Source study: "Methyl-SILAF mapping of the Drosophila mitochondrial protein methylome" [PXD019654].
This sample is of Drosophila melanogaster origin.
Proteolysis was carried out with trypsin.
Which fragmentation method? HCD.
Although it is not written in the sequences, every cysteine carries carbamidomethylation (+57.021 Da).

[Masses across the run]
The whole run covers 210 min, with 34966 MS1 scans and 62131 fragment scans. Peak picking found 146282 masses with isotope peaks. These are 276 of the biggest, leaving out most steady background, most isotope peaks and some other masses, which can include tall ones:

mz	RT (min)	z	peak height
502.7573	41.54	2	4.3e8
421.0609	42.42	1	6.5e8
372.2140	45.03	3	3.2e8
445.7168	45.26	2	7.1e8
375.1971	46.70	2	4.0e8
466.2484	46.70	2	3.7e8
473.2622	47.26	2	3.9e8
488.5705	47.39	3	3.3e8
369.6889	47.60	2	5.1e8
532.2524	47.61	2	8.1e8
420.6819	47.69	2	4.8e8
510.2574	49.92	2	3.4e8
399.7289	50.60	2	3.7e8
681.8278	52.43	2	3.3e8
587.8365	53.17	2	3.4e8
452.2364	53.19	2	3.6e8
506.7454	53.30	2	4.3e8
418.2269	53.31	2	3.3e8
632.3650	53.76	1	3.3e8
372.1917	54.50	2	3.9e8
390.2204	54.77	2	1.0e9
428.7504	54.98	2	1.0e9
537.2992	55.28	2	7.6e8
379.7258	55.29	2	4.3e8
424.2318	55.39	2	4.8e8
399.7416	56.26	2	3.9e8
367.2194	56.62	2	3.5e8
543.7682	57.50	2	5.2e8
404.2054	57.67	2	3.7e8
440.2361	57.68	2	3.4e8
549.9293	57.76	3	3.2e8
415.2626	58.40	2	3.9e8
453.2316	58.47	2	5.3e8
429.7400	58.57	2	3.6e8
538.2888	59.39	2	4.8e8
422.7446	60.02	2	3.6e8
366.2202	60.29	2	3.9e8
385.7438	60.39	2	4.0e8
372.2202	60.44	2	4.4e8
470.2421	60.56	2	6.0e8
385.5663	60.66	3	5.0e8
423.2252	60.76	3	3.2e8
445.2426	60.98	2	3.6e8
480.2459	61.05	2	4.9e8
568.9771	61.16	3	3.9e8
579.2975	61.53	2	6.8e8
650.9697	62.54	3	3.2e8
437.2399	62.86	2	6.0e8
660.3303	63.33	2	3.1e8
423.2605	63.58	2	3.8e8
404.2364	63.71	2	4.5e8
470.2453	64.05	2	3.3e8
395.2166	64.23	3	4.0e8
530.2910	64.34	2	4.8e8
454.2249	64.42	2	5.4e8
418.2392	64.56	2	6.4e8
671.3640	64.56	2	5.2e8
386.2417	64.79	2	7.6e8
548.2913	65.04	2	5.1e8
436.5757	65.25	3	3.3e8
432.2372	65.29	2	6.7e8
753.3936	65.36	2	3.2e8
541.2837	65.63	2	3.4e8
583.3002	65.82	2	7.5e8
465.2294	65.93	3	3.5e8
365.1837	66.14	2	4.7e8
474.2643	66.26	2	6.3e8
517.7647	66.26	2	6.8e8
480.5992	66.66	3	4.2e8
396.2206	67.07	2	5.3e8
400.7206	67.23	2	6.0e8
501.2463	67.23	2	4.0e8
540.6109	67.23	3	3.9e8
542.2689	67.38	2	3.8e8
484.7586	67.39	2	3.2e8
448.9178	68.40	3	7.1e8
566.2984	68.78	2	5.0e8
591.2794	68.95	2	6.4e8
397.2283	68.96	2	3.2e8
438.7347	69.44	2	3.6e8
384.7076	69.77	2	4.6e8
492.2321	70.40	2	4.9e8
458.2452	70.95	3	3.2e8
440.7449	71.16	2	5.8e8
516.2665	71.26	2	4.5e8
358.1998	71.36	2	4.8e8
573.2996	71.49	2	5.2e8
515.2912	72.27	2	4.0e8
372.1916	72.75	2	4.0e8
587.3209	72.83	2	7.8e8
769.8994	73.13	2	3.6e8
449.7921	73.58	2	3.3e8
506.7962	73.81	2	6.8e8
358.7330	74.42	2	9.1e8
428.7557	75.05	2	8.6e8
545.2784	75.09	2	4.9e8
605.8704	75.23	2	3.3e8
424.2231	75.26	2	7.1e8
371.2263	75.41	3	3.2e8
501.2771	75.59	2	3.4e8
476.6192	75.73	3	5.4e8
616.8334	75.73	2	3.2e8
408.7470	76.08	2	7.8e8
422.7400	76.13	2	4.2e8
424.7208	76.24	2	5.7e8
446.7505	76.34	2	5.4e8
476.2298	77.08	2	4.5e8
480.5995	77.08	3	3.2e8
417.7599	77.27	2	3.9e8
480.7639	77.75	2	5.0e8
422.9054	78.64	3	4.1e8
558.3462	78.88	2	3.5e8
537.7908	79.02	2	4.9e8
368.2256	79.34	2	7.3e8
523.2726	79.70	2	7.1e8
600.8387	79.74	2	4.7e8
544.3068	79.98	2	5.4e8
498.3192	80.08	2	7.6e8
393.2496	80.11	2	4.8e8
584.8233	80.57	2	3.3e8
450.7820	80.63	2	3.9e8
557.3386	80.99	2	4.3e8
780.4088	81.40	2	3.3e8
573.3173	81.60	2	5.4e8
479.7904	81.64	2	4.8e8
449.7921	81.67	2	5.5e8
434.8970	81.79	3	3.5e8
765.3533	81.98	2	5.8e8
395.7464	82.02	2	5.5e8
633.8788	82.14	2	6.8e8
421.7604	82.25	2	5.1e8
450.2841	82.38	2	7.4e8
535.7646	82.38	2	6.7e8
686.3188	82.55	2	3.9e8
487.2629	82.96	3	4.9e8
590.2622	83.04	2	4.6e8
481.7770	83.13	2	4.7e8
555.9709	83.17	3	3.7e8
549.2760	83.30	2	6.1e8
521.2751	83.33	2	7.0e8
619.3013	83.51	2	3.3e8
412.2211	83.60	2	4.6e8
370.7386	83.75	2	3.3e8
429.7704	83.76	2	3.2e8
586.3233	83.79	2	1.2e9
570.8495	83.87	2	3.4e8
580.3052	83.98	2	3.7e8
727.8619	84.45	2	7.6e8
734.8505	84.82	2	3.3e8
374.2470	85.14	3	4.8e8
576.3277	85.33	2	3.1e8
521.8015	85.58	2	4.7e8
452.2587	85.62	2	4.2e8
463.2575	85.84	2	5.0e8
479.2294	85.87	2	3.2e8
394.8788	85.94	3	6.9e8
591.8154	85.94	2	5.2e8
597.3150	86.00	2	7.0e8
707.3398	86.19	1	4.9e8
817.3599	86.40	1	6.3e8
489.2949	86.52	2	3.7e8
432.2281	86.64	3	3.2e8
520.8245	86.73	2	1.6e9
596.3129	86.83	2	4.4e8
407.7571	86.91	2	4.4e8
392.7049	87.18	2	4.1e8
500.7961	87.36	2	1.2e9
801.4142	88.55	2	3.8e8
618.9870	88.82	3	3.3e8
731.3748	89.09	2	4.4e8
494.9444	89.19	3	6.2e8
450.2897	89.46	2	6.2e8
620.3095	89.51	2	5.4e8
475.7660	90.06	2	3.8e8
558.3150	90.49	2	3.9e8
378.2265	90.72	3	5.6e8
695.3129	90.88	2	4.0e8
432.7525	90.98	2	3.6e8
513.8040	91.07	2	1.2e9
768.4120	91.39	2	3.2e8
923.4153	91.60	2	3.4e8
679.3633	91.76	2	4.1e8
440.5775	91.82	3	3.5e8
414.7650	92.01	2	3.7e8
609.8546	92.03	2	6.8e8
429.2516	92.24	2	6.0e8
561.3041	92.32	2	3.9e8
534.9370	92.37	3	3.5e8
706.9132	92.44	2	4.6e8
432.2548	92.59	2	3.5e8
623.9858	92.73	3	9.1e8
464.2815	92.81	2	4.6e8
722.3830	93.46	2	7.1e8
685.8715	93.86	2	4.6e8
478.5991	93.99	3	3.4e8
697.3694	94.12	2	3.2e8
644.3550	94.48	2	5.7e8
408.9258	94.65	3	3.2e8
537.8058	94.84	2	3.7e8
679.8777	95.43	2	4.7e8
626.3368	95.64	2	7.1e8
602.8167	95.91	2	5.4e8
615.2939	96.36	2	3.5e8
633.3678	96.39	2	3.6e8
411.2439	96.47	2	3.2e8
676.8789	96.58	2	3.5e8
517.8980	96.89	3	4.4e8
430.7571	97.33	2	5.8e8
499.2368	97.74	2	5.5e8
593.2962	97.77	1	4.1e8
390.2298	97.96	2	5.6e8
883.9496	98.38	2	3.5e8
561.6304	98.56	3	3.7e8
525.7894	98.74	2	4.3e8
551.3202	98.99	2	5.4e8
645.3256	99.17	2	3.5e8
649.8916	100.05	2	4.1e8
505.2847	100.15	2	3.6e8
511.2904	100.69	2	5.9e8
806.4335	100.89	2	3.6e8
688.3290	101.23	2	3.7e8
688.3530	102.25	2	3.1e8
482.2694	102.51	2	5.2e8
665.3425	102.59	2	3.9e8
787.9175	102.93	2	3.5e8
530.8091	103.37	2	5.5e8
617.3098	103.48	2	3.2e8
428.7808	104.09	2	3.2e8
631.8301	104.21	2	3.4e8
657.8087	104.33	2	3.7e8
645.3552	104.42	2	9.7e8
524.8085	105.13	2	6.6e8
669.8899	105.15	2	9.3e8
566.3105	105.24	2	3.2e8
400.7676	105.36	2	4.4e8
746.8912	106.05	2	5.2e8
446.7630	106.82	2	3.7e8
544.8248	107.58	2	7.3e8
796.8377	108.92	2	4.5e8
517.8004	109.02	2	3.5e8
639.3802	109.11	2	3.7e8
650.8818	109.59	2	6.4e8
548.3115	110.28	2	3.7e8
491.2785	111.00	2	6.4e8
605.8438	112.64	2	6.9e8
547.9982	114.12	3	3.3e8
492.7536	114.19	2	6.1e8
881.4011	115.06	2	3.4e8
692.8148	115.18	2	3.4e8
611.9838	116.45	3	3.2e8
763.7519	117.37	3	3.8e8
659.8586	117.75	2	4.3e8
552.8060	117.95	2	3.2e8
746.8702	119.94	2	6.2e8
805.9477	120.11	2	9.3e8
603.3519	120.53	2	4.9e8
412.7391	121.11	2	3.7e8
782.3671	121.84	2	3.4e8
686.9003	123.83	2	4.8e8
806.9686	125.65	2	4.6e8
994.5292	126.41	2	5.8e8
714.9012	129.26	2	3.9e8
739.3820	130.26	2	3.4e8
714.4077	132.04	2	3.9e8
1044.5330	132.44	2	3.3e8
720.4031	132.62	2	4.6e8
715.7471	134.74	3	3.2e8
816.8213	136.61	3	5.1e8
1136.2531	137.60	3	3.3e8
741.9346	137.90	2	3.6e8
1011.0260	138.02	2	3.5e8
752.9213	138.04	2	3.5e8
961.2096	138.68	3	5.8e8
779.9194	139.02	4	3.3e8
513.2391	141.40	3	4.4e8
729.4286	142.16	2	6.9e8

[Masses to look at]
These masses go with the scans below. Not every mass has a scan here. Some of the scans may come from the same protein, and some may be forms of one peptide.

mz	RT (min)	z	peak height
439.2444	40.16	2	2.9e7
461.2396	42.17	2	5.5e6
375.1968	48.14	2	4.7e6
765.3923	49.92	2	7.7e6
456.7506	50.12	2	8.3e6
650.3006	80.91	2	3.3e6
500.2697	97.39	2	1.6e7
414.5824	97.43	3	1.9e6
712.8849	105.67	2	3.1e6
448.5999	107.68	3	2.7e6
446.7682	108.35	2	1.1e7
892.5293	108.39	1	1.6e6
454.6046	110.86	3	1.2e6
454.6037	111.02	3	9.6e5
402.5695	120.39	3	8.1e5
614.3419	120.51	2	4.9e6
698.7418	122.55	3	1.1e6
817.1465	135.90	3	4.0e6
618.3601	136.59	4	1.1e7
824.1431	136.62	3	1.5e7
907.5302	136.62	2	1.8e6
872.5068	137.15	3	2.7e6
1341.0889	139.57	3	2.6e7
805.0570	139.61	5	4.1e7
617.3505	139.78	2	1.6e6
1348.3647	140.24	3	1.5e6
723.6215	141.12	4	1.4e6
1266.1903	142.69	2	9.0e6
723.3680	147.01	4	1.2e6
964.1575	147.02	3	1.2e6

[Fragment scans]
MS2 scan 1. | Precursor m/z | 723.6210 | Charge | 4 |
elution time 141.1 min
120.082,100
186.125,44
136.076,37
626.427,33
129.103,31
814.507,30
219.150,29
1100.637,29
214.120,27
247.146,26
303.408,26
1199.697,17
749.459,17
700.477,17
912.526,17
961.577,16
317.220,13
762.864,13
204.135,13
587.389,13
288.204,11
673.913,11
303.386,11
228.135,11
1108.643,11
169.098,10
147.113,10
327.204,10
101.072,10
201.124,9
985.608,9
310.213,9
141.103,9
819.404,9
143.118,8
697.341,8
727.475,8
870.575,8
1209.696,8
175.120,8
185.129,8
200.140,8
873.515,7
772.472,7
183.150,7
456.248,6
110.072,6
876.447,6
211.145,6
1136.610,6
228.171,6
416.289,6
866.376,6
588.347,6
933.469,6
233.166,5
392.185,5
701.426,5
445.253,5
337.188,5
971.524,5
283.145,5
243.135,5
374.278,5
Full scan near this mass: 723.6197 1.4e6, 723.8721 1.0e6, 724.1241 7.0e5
Peptide matches: {"NVIECSYVQSTVTEATFFSTPLVLGK with an M+1 precursor": "80%", "NVIECSYVQ[+0.9840]STVTEATFFSTPLVLGK": "15%"}
Deamidation and a 13C precursor both add about 1 Da.
Annotation (top candidate):
101.072,Q immonium
120.082,F immonium
129.103,y1-H2O
136.076,Y immonium
147.113,y1
183.150,int. PL-CO
186.125,a2
200.140,int. VQ-CO
201.124,int. TV
204.135,y2
211.145,int. PL
214.120,b2
228.135,int. VQ
243.135,int. IE
310.213,int. PLV
317.220,y3
327.204,b3
416.289,y4
456.248,b4
626.427,y6
727.475,y7
814.507,y8
866.376,b7
961.577,y9
1108.643,y10
1209.696,y11

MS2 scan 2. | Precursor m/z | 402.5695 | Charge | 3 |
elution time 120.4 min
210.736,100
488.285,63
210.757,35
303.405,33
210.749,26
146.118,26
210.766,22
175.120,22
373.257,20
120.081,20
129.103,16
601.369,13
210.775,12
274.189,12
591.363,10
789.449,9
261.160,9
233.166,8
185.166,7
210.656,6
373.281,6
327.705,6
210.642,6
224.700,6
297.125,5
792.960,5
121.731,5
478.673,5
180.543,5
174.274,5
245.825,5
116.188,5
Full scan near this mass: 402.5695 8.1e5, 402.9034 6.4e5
Peptide matches: {"LFGVSTLDVVR": "99%"}
Annotation:
120.081,F immonium
175.120,y1
233.166,a2
261.160,b2
274.189,y2
373.257,y3
488.285,y4
601.369,y5
789.449,y7

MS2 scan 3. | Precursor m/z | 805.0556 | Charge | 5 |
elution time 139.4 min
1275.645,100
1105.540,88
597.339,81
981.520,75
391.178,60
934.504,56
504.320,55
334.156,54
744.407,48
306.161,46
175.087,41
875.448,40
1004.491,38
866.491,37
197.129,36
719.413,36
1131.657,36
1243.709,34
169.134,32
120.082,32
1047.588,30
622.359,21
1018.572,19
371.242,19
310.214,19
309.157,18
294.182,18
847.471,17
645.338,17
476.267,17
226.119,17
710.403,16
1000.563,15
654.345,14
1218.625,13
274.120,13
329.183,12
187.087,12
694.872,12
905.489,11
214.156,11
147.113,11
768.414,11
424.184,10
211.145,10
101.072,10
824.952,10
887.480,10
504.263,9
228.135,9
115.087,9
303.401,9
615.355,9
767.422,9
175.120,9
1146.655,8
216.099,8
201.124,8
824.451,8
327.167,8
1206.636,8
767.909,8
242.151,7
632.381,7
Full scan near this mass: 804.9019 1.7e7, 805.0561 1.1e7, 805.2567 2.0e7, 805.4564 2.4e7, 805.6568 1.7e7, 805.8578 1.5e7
Peptide matches: {"AFIGHALGVDPQTVQIPVIGGHSGVTILPVLSQSQPLFK": "90%"}
Annotation:
101.072,Q immonium
120.082,F immonium
147.113,y1
228.135,int. IGG
242.151,int. ALG
294.182,y2
309.157,int. PQT-H2O
310.214,int. IPV
327.167,int. PQT
329.183,int. QTV
504.320,y4
615.355,y5-NH3
622.359,y11++
632.381,y5
645.338,b13-H2O++
654.345,b13++
694.872,b14-H2O++
710.403,b7
719.413,y6
767.422,b8
767.909,b15++
768.414,b15++ isotope
824.451,b16++
824.952,b16++ isotope
847.471,y7
866.491,b9
934.504,y8
981.520,b10
1047.588,y9
1146.655,y10
1206.636,b12
1243.709,y11

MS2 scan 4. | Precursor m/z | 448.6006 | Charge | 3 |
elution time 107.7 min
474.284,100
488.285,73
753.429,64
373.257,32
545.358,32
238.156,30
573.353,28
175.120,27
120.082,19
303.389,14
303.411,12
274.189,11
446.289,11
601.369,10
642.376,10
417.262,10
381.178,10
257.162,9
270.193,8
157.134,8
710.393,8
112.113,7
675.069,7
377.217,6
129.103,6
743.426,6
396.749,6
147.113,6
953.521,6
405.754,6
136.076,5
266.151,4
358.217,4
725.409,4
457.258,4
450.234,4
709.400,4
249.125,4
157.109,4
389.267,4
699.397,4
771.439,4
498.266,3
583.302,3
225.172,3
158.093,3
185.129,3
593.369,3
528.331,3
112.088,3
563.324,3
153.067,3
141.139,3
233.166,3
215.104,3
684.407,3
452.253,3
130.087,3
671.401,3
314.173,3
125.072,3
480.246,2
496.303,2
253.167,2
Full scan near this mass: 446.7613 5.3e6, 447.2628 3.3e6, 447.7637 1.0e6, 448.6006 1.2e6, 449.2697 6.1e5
Relative to scan 2, this peptide measures about 138.09 Da heavier. Shared peaks include scan 2's y1, y2, y3, y4 and y5.
Peptide matches: {"RLFGVST[-18.0106]LDVVR": "65%", "RLFGVS[-18.0106]TLDVVR": "25%"}
Positional isomers that this scan does not fully resolve.
Annotation (top candidate):
112.088,R-NH3 immonium
120.082,F immonium
157.109,y1-H2O
158.093,y1-NH3
175.120,y1
215.104,int. DV
253.167,b2-NH3
257.162,y2-NH3
270.193,b2
274.189,y2
314.173,int. DVV
373.257,y3
377.217,y7-H2O++
389.267,a3
417.262,b3
446.289,a4
457.258,b4-NH3
474.284,b4
488.285,y4
545.358,a5
573.353,b5
601.369,y5
642.376,b6-H2O
684.407,y6
725.409,b7-H2O
743.426,b7
753.429,y7-H2O
771.439,y7
953.521,b9-H2O

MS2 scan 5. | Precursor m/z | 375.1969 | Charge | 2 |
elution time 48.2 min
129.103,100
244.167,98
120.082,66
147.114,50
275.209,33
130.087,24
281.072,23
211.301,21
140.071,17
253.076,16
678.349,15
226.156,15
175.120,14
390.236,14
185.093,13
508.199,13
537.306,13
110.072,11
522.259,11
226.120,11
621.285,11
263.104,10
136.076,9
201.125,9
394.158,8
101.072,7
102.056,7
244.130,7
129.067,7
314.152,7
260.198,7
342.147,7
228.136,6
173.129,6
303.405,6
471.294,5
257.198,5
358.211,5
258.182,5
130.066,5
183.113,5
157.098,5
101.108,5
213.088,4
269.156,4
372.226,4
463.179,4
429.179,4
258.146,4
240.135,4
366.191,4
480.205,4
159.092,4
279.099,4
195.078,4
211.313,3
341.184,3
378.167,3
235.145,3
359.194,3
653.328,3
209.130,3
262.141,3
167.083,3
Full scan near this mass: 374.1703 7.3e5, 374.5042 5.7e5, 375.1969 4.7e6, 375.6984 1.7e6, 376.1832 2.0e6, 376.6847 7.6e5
Peptide matches: {"AGVYDPK": "99%"}
Annotation:
101.072,a2
101.108,K immonium
129.067,b2
129.103,y1-H2O
130.087,y1-NH3
136.076,Y immonium
147.114,y1
226.156,y2-H2O
228.136,b3
244.167,y2
341.184,y3-H2O
359.194,y3
366.191,parent-H2O++
378.167,int. VYD
522.259,y4
678.349,y6

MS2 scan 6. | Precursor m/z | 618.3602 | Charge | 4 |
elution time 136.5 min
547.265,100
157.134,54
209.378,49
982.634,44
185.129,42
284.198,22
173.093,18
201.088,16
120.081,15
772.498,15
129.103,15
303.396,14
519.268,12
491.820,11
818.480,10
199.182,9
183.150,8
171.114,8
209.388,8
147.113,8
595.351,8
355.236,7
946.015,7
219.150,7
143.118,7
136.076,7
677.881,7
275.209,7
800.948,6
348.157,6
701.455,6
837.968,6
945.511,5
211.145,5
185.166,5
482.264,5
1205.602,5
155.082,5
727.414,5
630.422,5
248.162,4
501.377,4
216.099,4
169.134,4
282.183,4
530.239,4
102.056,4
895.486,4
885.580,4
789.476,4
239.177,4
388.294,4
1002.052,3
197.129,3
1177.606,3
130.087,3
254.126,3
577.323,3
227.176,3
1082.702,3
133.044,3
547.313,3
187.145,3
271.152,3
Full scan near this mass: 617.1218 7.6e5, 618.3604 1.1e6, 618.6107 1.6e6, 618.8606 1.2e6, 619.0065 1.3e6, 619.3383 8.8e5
Peptide matches: unassigned

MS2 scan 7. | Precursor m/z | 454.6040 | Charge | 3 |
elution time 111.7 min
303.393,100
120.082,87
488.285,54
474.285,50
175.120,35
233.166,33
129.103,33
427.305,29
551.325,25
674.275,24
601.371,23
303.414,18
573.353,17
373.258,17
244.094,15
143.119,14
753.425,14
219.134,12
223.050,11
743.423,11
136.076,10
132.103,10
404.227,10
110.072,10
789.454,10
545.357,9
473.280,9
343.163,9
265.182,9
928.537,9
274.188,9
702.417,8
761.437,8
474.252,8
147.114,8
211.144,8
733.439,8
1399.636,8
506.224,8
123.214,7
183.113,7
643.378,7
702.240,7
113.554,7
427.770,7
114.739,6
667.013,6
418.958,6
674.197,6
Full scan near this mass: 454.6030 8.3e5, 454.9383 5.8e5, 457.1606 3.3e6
Relative to scan 2, the neutral mass is about 156.10 Da heavier. Shared peaks include that scan's y1, y2, y3, y4, y5 and y7.
Peptide matches: {"RLFGVSTLDVVR": "99%"}
Annotation:
120.082,F immonium
175.120,y1
274.188,y2
373.258,y3
474.285,b4
488.285,y4
545.357,a5
573.353,b5
601.371,y5
702.417,y6
733.439,a7
743.423,b7-H2O
761.437,b7
789.454,y7

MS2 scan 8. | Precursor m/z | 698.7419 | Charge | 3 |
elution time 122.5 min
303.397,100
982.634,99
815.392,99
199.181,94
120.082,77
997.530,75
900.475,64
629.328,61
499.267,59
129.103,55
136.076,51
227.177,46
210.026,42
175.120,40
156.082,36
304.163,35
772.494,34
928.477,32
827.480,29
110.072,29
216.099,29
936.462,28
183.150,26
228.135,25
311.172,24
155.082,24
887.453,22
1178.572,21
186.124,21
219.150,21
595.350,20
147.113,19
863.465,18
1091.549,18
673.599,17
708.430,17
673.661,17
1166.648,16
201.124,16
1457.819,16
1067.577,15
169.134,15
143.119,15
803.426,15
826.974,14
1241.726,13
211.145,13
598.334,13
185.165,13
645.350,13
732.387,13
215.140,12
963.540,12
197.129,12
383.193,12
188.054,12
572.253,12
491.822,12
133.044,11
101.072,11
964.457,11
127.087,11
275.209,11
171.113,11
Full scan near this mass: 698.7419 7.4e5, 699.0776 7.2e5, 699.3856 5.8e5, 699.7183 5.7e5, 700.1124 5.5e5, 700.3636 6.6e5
Peptide matches: {"IITNPVNTCVPIAAEILKK": "90%"}
Annotation:
129.103,y1-H2O
133.044,C(cam) immonium
147.113,y1
199.181,a2
227.177,b2
275.209,y2
491.822,y9++
772.494,y7
826.974,y15++
982.634,y9
1241.726,y11

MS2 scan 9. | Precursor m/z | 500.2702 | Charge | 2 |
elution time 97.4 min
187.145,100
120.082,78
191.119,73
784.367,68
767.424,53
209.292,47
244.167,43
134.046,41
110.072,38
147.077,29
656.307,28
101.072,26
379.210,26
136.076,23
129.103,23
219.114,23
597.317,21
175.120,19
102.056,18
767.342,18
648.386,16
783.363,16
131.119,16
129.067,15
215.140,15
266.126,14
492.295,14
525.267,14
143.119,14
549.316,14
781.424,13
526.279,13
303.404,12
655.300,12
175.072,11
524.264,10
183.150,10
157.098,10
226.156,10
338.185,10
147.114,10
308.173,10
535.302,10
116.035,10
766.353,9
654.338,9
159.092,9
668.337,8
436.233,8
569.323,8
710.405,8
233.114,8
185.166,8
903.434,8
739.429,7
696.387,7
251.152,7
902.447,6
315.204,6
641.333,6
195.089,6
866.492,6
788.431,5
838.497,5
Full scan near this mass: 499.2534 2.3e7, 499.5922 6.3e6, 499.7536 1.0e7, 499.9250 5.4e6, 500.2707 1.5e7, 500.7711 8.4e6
Compared with scan 3, the neutral mass is about 3021.72 Da lighter. The peaks in common include that scan's b7, b8 and b9.
Peptide matches: {"AFIGHALGVD": "99%"}
Annotation:
110.072,H immonium
116.035,y1-H2O
120.082,F immonium
134.046,y1
191.119,a2
219.114,b2
233.114,y2
266.126,int. GHA
308.173,int. IGH
379.210,int. IGHA
526.279,b5
569.323,a6
597.317,b6
668.337,y7
710.405,b7
739.429,a8
767.424,b8
781.424,y8
838.497,a9
866.492,b9

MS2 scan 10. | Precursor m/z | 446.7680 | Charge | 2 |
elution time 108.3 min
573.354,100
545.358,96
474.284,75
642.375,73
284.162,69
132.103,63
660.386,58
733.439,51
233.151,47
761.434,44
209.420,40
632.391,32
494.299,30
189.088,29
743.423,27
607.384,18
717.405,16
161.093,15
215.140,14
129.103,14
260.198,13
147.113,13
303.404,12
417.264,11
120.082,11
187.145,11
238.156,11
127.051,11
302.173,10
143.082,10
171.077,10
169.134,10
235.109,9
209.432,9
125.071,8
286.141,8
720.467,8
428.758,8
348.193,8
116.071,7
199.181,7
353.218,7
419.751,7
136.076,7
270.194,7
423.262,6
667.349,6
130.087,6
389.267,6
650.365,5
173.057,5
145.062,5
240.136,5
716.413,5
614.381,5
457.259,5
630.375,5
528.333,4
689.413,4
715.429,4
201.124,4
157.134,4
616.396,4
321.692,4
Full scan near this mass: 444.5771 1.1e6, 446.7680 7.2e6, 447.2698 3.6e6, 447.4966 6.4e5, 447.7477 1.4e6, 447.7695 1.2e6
Relative to scan 7, this peptide measures about 469.27 Da lighter. The peaks in common include scan 7's b4, b5 and b7. Moved by the same mass: that scan's y5 to 132.103 (y1 here), y6 to 233.151 (y2 here).
Peptide matches: {"RLFGVSTL": "99%"}
Annotation:
120.082,F immonium
132.103,y1
161.093,int. ST-CO
171.077,int. ST-H2O
189.088,int. ST
215.140,y2-H2O
233.151,y2
270.194,b2
302.173,y3-H2O
321.692,b6-H2O++
389.267,a3
417.264,b3
457.259,b4-NH3
474.284,b4
545.358,a5
573.354,b5
632.391,a6
642.375,b6-H2O
660.386,b6
733.439,a7
743.423,b7-H2O
761.434,b7

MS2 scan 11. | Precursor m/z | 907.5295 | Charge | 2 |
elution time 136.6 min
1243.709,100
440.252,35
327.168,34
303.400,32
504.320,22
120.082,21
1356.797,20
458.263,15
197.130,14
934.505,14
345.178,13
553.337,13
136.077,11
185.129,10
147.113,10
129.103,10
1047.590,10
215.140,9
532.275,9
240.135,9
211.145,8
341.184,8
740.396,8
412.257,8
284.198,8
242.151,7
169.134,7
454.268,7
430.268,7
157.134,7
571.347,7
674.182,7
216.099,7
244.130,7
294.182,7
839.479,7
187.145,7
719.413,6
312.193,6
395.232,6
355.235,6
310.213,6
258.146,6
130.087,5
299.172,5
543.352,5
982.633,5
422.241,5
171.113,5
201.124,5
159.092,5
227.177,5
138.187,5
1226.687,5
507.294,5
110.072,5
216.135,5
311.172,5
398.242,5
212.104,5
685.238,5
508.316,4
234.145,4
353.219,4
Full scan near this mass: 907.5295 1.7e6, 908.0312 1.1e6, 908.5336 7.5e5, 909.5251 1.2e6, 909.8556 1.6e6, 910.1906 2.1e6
Against scan 3, this peptide measures about 2207.20 Da lighter. Recurring here: scan 3's y1, y2, y4, y6, y8, y9 and y11.
Peptide matches: {"SGVTILPVLSQSQPLFK": "99%"}
Annotation:
120.082,F immonium
129.103,y1-H2O
130.087,y1-NH3
147.113,y1
169.134,int. PV-CO
187.145,int. TI-CO
197.130,int. PV
201.124,int. VT
211.145,int. LP
215.140,int. TI
216.099,int. SQ
216.135,a3
227.177,int. IL
240.135,int. GVT-H2O
244.130,b3
258.146,int. GVT
294.182,y2
310.213,int. LPV
327.168,b4-H2O
345.178,b4
430.268,a5
440.252,b5-H2O
458.263,b5
504.320,y4
543.352,a6
553.337,b6-H2O
571.347,b6
719.413,y6
934.505,y8
1047.590,y9
1226.687,y11-NH3
1243.709,y11
1356.797,y12

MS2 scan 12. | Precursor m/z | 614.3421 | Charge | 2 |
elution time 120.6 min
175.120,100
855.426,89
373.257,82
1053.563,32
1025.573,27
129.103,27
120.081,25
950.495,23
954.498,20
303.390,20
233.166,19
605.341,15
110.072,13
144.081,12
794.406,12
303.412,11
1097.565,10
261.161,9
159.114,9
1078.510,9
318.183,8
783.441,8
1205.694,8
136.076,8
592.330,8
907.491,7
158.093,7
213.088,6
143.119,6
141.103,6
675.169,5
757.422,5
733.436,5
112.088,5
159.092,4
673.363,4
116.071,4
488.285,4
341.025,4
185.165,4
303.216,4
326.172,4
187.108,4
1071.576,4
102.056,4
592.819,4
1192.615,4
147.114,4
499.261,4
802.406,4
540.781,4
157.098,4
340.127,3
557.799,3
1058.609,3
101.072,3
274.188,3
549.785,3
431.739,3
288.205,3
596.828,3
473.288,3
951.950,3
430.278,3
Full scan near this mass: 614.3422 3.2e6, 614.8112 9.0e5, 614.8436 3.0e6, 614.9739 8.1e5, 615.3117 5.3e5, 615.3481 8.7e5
Relative to scan 2, the neutral mass is about 21.98 Da heavier. Shared peaks include that scan's b2, y1, y2 and y3.
Peptide matches: {"LFGVSTLDVVR with a sodium ion in place of a proton (+21.982 Da); the site is not settled": "90%"}
Annotation:
112.088,R-NH3 immonium
120.081,F immonium
129.103,int. GV-CO
157.098,int. GV
158.093,y1-NH3
159.114,int. VS-CO
175.120,y1
187.108,int. VS
233.166,a2
261.161,b2
274.188,y2
318.183,b3
373.257,y3
557.799,y10++
794.406,y7-NH3
855.426,b8
950.495,y9-NH3
954.498,b9
1025.573,a10
1053.563,b10
1097.565,y10-NH3

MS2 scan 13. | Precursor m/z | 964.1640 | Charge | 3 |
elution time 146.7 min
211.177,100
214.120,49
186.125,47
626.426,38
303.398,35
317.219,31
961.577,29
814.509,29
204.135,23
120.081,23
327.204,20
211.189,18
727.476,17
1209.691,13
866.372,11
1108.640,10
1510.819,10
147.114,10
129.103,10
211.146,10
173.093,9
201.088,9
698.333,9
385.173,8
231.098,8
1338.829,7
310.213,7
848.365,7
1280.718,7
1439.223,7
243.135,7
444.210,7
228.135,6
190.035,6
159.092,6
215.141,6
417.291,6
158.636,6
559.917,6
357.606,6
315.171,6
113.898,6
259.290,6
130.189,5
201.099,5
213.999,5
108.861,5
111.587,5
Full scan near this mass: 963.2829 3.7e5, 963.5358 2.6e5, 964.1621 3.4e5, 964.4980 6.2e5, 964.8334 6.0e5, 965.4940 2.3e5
Peptide matches: {"NVIECSYVQSTVTEATFFSTPLVLGK": "99%"}
Annotation:
120.081,F immonium
129.103,y1-H2O
147.114,y1
173.093,int. AT
186.125,a2
201.088,int. EA
204.135,y2
211.146,int. PL
214.120,b2
215.141,int. IE-CO
228.135,int. VQ
231.098,int. TE
243.135,int. IE
310.213,int. PLV
317.219,y3
327.204,b3
626.426,y6
727.476,y7
814.509,y8
848.365,b7-H2O
866.372,b7
961.577,y9
1108.640,y10
1209.691,y11
1280.718,y12
1510.819,y14

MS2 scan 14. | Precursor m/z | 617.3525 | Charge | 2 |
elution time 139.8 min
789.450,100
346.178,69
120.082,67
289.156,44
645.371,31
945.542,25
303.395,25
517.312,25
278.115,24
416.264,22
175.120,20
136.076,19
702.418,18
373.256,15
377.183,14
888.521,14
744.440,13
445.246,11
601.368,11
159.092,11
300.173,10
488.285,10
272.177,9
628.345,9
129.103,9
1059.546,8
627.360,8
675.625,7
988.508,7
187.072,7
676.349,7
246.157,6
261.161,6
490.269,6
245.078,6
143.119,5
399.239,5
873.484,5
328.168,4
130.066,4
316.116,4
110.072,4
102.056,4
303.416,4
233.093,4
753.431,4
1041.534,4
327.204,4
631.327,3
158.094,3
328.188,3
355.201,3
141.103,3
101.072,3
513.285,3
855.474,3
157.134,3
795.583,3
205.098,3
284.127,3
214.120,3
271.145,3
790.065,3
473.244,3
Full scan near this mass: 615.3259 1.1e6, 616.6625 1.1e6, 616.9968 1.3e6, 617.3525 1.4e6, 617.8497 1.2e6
Relative to scan 2, this peptide measures about 28.00 Da heavier. Shared peaks include that scan's y1, y3, y4, y5 and y7. Shifted by that mass: that scan's b2 to 289.156.
Peptide matches: {"[+27.9949]-LFGVSTLDVVR": "85%"}
Annotation:
120.082,F immonium
158.094,y1-NH3
175.120,y1
205.098,int. FG
261.161,a2
271.145,b2-H2O
289.156,b2
328.168,b3-H2O
328.188,int. LDV
346.178,b3
373.256,y3
445.246,b4
488.285,y4
601.368,y5
702.418,y6
789.450,y7
888.521,y8
945.542,y9

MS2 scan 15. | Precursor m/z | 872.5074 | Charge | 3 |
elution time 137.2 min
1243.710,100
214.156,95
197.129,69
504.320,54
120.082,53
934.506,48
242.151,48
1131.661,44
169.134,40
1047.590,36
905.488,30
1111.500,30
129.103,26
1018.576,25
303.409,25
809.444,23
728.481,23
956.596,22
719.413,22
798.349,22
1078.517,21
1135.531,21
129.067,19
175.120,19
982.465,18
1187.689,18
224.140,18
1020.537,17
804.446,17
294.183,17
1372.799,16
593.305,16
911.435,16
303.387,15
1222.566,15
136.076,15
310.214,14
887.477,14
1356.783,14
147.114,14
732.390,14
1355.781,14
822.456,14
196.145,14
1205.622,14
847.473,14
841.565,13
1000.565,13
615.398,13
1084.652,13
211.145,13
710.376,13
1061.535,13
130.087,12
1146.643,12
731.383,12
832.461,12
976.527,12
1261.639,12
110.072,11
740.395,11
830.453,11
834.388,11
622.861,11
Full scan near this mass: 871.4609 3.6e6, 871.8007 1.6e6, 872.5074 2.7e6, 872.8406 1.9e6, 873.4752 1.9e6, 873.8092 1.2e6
Against scan 11, the neutral mass is about 801.46 Da heavier. The peaks in common include scan 11's y1, y2, y4, y6, y8, y9 and y11. Moved by the same mass: scan 11's b4 to 1146.643 (b12 here), b6 to 1372.799 (b14 here).
Peptide matches: {"QIPVIGGHSGVTILPVLSQSQPLFK": "90%"}
Annotation:
110.072,H immonium
120.082,F immonium
129.103,y1-H2O
130.087,y1-NH3
147.114,y1
169.134,int. PV-CO
197.129,int. PV
211.145,int. IP
214.156,a2
224.140,b2-H2O
242.151,b2
294.183,y2
310.214,int. IPV
504.320,y4
719.413,y6
830.453,y7-NH3
847.473,y7
934.506,y8
1047.590,y9
1146.643,b12
1187.689,y23++
1243.710,y11
1355.781,b14-NH3
1356.783,b14-NH3 isotope
1372.799,b14

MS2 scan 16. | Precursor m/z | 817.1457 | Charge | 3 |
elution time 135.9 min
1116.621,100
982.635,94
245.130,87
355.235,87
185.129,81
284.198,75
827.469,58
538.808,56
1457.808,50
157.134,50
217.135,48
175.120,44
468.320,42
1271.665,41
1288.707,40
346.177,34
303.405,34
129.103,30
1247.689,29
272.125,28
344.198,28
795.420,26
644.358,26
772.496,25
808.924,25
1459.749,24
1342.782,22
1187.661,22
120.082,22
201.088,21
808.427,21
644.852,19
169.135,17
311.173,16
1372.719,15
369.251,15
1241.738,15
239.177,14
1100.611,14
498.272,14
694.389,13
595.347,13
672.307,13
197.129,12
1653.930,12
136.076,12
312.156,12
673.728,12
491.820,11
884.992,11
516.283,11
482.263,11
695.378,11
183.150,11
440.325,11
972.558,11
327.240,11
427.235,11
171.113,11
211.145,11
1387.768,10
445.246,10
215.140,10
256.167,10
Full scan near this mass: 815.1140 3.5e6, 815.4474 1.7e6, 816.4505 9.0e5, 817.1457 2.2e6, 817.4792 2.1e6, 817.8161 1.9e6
Relative to scan 8, the neutral mass is about 355.21 Da heavier. Recurring here: that scan's y7, y9, y9++ and y11.
Peptide matches: {"ALVAIITNPVN[+0.9840]TCVPIAAEILKK": "90%"}
Annotation:
129.103,y1-H2O
157.134,a2
185.129,b2
256.167,int. IAA
272.125,int. AAE
284.198,b3
311.173,int. NPV
312.156,int. PVN[+0.9840]
327.240,a4
355.235,b4
440.325,a5
468.320,b5
482.263,int. PIAAE
491.820,y9++
595.347,int. PIAAEI
672.307,int. PVN[+0.9840]TCV
772.496,y7
827.469,y15++
982.635,y9
1241.738,y11
1342.782,y12
1457.808,y13
1653.930,y15

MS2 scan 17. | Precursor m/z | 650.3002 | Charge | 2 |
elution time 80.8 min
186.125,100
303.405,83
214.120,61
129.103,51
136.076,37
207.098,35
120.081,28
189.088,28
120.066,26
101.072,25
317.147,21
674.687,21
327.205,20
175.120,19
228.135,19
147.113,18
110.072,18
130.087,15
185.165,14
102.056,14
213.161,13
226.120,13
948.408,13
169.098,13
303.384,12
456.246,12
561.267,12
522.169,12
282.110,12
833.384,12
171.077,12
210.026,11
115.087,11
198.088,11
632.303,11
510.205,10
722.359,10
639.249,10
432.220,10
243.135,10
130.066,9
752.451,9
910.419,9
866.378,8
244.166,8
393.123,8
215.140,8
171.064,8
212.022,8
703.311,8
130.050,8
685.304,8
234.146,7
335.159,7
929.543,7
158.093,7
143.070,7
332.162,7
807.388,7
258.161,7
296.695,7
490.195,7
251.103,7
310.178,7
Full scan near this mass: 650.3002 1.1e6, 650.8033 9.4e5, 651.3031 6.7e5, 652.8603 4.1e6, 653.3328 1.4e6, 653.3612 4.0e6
Relative to scan 13, this peptide measures about 1590.88 Da lighter. The peaks in common include scan 13's b2, b3 and b7.
Peptide matches: {"NVIECSYVQST": "99%"}
Annotation:
101.072,Q immonium
102.056,y1-H2O
120.066,y1
136.076,Y immonium
186.125,a2
189.088,y2-H2O
207.098,y2
214.120,b2
310.178,b3-NH3
317.147,y3-H2O
327.205,b3
335.159,y3
456.246,b4
510.205,int. CSYV
685.304,b6-H2O
703.311,b6
866.378,b7

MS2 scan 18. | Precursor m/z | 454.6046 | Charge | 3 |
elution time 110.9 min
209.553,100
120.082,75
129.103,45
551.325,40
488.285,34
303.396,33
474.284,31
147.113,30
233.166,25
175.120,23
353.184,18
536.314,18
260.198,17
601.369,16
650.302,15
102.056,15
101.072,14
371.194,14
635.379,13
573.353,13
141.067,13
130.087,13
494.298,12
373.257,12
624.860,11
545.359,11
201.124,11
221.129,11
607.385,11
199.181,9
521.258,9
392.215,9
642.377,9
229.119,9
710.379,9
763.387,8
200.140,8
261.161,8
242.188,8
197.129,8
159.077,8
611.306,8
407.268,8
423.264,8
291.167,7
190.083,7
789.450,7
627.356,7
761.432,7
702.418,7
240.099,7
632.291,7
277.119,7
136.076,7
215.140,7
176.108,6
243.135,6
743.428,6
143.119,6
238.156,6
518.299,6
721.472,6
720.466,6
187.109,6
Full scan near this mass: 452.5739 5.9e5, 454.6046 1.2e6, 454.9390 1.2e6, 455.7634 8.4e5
Same precursor as scan 7. The peaks in common include that scan's b5, b7, y1, y3, y4, y5, y6 and y7.
Peptide matches: {"RLFGVSTLDVVR": "99%"}
Annotation:
120.082,F immonium
175.120,y1
373.257,y3
474.284,b4
488.285,y4
545.359,a5
573.353,b5
601.369,y5
642.377,b6-H2O
702.418,y6
743.428,b7-H2O
761.432,b7
789.450,y7

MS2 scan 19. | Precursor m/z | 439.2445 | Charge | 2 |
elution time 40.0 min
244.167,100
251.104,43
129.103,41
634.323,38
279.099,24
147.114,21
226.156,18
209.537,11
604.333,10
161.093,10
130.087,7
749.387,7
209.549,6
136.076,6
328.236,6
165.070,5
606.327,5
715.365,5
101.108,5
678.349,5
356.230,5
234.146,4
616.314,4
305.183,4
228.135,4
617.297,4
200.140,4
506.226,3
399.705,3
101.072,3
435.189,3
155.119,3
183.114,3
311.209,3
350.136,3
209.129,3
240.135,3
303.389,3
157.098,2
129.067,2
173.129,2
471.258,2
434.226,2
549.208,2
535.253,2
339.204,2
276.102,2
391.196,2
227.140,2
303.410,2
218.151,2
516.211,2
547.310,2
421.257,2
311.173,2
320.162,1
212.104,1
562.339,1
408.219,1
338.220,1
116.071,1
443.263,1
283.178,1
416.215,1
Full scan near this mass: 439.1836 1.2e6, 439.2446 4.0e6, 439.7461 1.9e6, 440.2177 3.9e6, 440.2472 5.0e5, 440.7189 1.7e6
Against scan 5, the neutral mass is about 128.10 Da heavier. Shared peaks include that scan's y1, y2 and y6. Moved by the same mass: scan 5's b3 to 356.230 (b4 here).
Peptide matches: {"KAGVYDPK": "99%"}
Annotation:
101.072,int. AG-CO
101.108,a1
129.067,int. AG
129.103,y1-H2O
130.087,y1-NH3
136.076,Y immonium
147.114,y1
157.098,int. GV
183.114,b2-NH3
200.140,b2
226.156,y2-H2O
227.140,y2-NH3
228.135,int. AGV
240.135,b3-NH3
244.167,y2
251.104,int. YD-CO
279.099,int. YD
320.162,int. GVY
328.236,a4
338.220,b4-H2O
339.204,b4-NH3
356.230,b4
435.189,int. GVYD
606.327,a6
616.314,b6-H2O
617.297,b6-NH3
634.323,b6
678.349,y6
749.387,y7

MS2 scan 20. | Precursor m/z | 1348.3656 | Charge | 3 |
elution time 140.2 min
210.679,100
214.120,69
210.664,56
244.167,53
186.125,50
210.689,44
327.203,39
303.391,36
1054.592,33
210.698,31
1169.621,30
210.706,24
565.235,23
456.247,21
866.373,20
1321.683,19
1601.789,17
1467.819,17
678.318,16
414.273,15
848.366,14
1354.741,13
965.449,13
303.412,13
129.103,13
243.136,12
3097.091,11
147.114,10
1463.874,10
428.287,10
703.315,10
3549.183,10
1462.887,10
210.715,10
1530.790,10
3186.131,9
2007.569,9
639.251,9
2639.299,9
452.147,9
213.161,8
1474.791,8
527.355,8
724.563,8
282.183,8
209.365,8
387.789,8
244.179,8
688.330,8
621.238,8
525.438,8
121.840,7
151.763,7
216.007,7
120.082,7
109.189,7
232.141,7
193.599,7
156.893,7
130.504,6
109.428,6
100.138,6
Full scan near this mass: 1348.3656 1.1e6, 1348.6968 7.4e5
Peptide matches: {"NVIECSYVQSTVTEATFFSTPLVLGKN[+0.9840]GVQENLGLPK with an M+2 precursor": "90%"}
Annotation:
120.082,F immonium
129.103,y1-H2O
147.114,y1
186.125,a2
214.120,b2
244.167,y2
327.203,b3
414.273,y4
456.247,b4
527.355,y5
703.315,b6
848.366,b7-H2O
866.373,b7
965.449,b8
1054.592,y10
1169.621,y11
1354.741,y13
1467.819,y14
1474.791,y28++

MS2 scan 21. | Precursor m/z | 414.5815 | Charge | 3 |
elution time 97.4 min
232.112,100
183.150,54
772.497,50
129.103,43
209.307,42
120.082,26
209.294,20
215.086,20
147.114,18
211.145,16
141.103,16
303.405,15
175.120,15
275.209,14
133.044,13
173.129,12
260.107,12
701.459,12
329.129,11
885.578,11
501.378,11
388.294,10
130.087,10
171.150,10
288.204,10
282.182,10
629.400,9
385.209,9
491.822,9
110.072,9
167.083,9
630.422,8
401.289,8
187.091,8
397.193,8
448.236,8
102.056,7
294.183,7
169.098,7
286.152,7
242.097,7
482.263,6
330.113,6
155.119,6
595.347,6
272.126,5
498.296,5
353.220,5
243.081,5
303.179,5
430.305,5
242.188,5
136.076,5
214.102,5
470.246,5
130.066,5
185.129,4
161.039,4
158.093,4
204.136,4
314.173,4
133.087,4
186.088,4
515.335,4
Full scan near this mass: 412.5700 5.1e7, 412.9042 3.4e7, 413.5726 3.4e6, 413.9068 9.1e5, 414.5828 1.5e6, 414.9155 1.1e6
Compared with scan 8, this peptide measures about 852.48 Da lighter. Shared peaks include that scan's y1, y2, y7 and y9++.
Peptide matches: {"CVPIAAEILKK": "99%"}
Annotation:
102.056,E immonium
129.103,y1-H2O
130.087,y1-NH3
133.044,a1
147.114,y1
232.112,a2
242.097,b2-H2O
260.107,b2
272.126,int. AAE
275.209,y2
282.182,int. PIA
314.173,int. AEI
353.220,int. PIAA
385.209,int. IAAE
388.294,y3
470.246,b4
482.263,int. PIAAE
491.822,y9++
501.378,y4
595.347,int. PIAAEI
630.422,y5
701.459,y6
772.497,y7
885.578,y8

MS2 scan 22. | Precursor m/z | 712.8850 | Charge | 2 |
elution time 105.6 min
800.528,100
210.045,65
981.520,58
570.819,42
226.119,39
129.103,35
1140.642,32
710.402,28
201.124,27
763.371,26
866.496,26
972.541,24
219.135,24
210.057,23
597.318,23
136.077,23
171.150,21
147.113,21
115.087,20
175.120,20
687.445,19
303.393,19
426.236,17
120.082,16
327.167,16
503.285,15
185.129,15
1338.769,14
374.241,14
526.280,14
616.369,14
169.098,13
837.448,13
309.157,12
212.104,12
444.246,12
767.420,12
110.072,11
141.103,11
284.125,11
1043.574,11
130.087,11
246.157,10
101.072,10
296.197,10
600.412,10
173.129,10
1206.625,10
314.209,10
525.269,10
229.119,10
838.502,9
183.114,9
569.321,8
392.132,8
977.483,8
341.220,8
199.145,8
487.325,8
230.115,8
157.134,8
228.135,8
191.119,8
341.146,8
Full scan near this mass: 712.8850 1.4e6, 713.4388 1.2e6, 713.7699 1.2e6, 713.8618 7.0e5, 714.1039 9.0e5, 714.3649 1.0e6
Relative to scan 9, the neutral mass is about 425.23 Da heavier. Shared peaks include that scan's b5, b6, b7, b8 and b9.
Peptide matches: {"AFIGHALGVDPQTV": "98%"}
Annotation:
101.072,Q immonium
110.072,H immonium
120.082,F immonium
191.119,a2
201.124,y2-H2O
219.135,y2
309.157,int. PQT-H2O
327.167,int. PQT
341.146,int. DPQ
341.220,int. ALGV
426.236,y4-H2O
444.246,y4
526.280,b5
569.321,a6
597.318,b6
710.402,b7
767.420,b8
838.502,a9
866.496,b9
981.520,b10
1206.625,b12

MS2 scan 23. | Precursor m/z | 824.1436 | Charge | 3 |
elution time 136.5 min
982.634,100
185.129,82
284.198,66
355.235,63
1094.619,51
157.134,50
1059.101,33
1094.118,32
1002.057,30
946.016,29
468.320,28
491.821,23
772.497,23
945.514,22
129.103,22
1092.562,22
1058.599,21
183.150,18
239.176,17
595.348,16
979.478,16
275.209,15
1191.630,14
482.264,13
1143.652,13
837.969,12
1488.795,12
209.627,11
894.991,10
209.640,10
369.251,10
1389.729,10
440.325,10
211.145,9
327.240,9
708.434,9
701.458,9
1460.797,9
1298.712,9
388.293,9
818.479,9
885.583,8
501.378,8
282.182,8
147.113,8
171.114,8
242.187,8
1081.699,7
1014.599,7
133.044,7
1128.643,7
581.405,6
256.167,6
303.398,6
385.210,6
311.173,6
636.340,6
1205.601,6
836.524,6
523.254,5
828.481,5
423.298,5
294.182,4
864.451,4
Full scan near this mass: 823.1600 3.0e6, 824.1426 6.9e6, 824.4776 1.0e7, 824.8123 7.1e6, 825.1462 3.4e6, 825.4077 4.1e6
Peptide matches: unassigned

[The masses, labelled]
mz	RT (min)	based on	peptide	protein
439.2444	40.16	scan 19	KAGVYDPK	Mdh2
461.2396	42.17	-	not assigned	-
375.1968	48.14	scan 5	AGVYDPK	Mdh2
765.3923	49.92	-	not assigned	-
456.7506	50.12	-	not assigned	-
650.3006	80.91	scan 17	NVIECSYVQST	Mdh2
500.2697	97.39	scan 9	AFIGHALGVD	Mdh2
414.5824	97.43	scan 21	CVPIAAEILKK	Mdh2
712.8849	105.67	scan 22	AFIGHALGVDPQTV	Mdh2
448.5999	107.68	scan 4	RLFGVST[-18.0106]LDVVR (site uncertain)	Mdh2
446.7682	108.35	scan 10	RLFGVSTL	Mdh2
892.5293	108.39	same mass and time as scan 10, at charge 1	RLFGVSTL	Mdh2
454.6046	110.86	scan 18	RLFGVSTLDVVR	Mdh2
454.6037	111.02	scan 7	RLFGVSTLDVVR	Mdh2
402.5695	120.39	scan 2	LFGVSTLDVVR	Mdh2
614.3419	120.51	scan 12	LFGVSTLDVVR, carrying a sodium ion in place of a proton (+21.982 Da) at an undetermined site	Mdh2
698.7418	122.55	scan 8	IITNPVNTCVPIAAEILKK	Mdh2
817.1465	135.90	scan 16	ALVAIITNPVN[+0.9840]TCVPIAAEILKK	Mdh2
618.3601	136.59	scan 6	not assigned	-
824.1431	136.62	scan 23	not assigned	-
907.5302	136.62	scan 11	SGVTILPVLSQSQPLFK	Mdh2
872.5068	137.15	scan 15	QIPVIGGHSGVTILPVLSQSQPLFK	Mdh2
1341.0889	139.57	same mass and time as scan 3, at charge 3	AFIGHALGVDPQTVQIPVIGGHSGVTILPVLSQSQPLFK	Mdh2
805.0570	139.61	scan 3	AFIGHALGVDPQTVQIPVIGGHSGVTILPVLSQSQPLFK	Mdh2
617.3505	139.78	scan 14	[+27.9949]-LFGVSTLDVVR	Mdh2
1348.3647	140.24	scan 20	NVIECSYVQSTVTEATFFSTPLVLGKN[+0.9840]GVQENLGLPK with an M+2 precursor	Mdh2
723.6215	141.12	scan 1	NVIECSYVQSTVTEATFFSTPLVLGK with an M+1 precursor (uncertain)	Mdh2
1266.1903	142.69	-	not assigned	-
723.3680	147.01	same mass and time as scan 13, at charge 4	NVIECSYVQSTVTEATFFSTPLVLGK	Mdh2
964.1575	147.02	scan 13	NVIECSYVQSTVTEATFFSTPLVLGK	Mdh2

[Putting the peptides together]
- Scans 1, 2, 3, 4, 5, 7, 8, 9, 10, 11, 12, 13, 14, 15, 16, 17, 18, 19, 20, 21 and 22: 16 peptides of Malate dehydrogenase, mitochondrial (Mdh2, Q9VEB1). These scans cover residues 135-176, 179-217 and 271-307 of its 336 residues.